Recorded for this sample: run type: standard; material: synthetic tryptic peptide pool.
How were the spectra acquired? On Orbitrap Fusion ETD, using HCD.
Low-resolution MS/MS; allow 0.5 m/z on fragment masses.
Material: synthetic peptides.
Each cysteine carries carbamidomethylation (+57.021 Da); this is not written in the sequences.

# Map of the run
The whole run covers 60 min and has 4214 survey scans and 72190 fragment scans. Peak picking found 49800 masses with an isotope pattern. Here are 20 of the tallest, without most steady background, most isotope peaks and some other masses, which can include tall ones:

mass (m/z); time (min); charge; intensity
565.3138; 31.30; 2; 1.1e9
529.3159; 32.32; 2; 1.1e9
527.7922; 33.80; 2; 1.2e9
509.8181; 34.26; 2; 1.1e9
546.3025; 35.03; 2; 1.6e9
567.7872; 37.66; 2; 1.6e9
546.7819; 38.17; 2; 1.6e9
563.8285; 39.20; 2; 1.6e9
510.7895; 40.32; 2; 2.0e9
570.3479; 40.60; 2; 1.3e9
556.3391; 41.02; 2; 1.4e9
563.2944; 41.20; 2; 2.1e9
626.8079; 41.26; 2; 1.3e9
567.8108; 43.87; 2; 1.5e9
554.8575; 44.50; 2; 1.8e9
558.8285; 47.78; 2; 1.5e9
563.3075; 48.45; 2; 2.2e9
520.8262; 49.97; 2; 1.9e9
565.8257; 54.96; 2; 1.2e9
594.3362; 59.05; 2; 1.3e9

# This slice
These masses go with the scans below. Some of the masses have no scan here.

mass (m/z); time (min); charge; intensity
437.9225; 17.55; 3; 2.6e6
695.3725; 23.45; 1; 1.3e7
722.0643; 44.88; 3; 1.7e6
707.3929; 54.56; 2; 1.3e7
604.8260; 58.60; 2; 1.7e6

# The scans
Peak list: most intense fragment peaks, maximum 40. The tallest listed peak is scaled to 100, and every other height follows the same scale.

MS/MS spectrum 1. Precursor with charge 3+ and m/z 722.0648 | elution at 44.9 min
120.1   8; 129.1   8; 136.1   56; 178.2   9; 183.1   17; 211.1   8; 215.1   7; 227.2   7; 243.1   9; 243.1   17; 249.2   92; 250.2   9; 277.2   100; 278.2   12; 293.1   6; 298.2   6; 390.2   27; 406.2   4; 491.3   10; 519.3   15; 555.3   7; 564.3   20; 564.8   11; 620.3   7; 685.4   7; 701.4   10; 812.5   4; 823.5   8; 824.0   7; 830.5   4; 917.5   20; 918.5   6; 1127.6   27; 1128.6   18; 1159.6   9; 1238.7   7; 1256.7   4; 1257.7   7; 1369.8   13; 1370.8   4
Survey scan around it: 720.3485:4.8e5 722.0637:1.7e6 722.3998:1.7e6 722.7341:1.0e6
Annotation: 277.2 [b4++], 136.1 [imm Y], 390.2 [b3], 243.1 [b2-H2O], 129.1 [y1-H2O], 120.1 [imm F], 555.3 [y5-H2O], 620.3 [y11-H2O++], 1257.7 [y11]
Candidates, best first: {"IFEYLQLSLEEEPLTIVK": 0.50, "something unlisted": 0.50}

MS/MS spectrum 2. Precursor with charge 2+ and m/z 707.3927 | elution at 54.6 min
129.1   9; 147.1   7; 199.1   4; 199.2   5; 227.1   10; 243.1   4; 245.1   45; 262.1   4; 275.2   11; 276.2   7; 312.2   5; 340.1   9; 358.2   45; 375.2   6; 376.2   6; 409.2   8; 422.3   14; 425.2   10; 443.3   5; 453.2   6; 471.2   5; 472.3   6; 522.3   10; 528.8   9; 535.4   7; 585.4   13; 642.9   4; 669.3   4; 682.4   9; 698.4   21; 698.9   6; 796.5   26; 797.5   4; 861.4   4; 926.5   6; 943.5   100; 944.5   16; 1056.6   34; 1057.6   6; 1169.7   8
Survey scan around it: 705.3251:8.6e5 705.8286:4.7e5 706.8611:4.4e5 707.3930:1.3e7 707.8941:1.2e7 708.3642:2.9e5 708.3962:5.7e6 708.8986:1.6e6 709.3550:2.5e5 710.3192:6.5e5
Annotation: 943.5 [y9], 245.1 [b2], 358.2 [y4 or b3], 1056.6 [y10], 796.5 [y8-H2O], 698.4 [prec-H2O++], 944.5 [y9 iso1], 422.3 [b7++], 585.4 [y11++], 227.1 [b2-H2O], 340.1 [b3-H2O or y4-H2O], 528.8 [y10++ or b9++], 129.1 [y1-H2O], 1169.7 [y11], 147.1 [y1], 472.3 [y5], 926.5 [y9-NH3], 1057.6 [y10 iso1], 453.2 [b4-H2O], 471.2 [b4], 443.3 [a4], 669.3 [y7-NH3], 243.1 [y3-H2O]
Candidates, best first: {"LMLLEKDVNPGGK": 0.95}

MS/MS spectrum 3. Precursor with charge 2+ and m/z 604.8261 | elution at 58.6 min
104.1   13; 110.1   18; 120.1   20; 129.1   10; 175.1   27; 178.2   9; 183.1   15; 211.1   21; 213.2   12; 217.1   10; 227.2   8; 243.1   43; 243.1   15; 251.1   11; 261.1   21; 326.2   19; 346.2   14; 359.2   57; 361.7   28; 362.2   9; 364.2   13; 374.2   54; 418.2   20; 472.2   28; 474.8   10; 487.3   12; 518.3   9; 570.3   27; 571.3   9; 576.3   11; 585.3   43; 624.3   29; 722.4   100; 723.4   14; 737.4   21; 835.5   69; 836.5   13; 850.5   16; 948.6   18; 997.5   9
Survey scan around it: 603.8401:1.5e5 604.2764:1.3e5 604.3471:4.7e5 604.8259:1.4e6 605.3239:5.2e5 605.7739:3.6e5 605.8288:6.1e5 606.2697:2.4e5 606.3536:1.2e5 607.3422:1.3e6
Annotation: 722.4 [b7], 835.5 [y8], 359.2 [y3], 374.2 [b3], 243.1 [b2-H2O], 175.1 [y1], 261.1 [b2], 418.2 [y8++], 948.6 [y9], 850.5 [b8], 346.2 [a3], 723.4 [b7 iso1], 836.5 [y8 iso1], 487.3 [y4]
Candidates, best first: {"FLLM(ox)SGGKPSR": 0.99}

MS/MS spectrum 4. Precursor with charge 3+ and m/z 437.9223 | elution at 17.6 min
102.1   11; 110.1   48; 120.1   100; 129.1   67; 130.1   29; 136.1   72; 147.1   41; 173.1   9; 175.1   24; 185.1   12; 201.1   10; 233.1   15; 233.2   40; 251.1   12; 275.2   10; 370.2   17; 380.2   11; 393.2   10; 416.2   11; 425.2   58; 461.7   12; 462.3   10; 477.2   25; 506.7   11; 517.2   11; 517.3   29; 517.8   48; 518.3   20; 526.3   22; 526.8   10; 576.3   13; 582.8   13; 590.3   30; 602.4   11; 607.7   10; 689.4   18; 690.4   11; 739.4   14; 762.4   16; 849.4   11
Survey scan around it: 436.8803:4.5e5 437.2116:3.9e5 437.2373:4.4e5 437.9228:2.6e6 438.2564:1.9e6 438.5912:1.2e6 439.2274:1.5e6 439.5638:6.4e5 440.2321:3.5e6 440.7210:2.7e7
Annotation: 129.1 [y1-H2O], 110.1 [imm H], 147.1 [y1], 517.3 [b8-H2O++], 689.4 [y5], 576.3 [y4], 582.8 [b9++], 380.2 [b3]
Candidates, best first: {"NKHEIIRCLK as its M+1 isotope": 0.30, "something unlisted": 0.70}

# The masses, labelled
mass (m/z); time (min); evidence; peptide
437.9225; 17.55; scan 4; NKHEIIRCLK as its M+1 isotope (only a guess)
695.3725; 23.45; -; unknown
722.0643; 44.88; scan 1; IFEYLQLSLEEEPLTIVK (uncertain)
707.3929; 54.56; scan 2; LMLLEKDVNPGGK
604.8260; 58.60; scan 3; FLLM(ox)SGGKPSR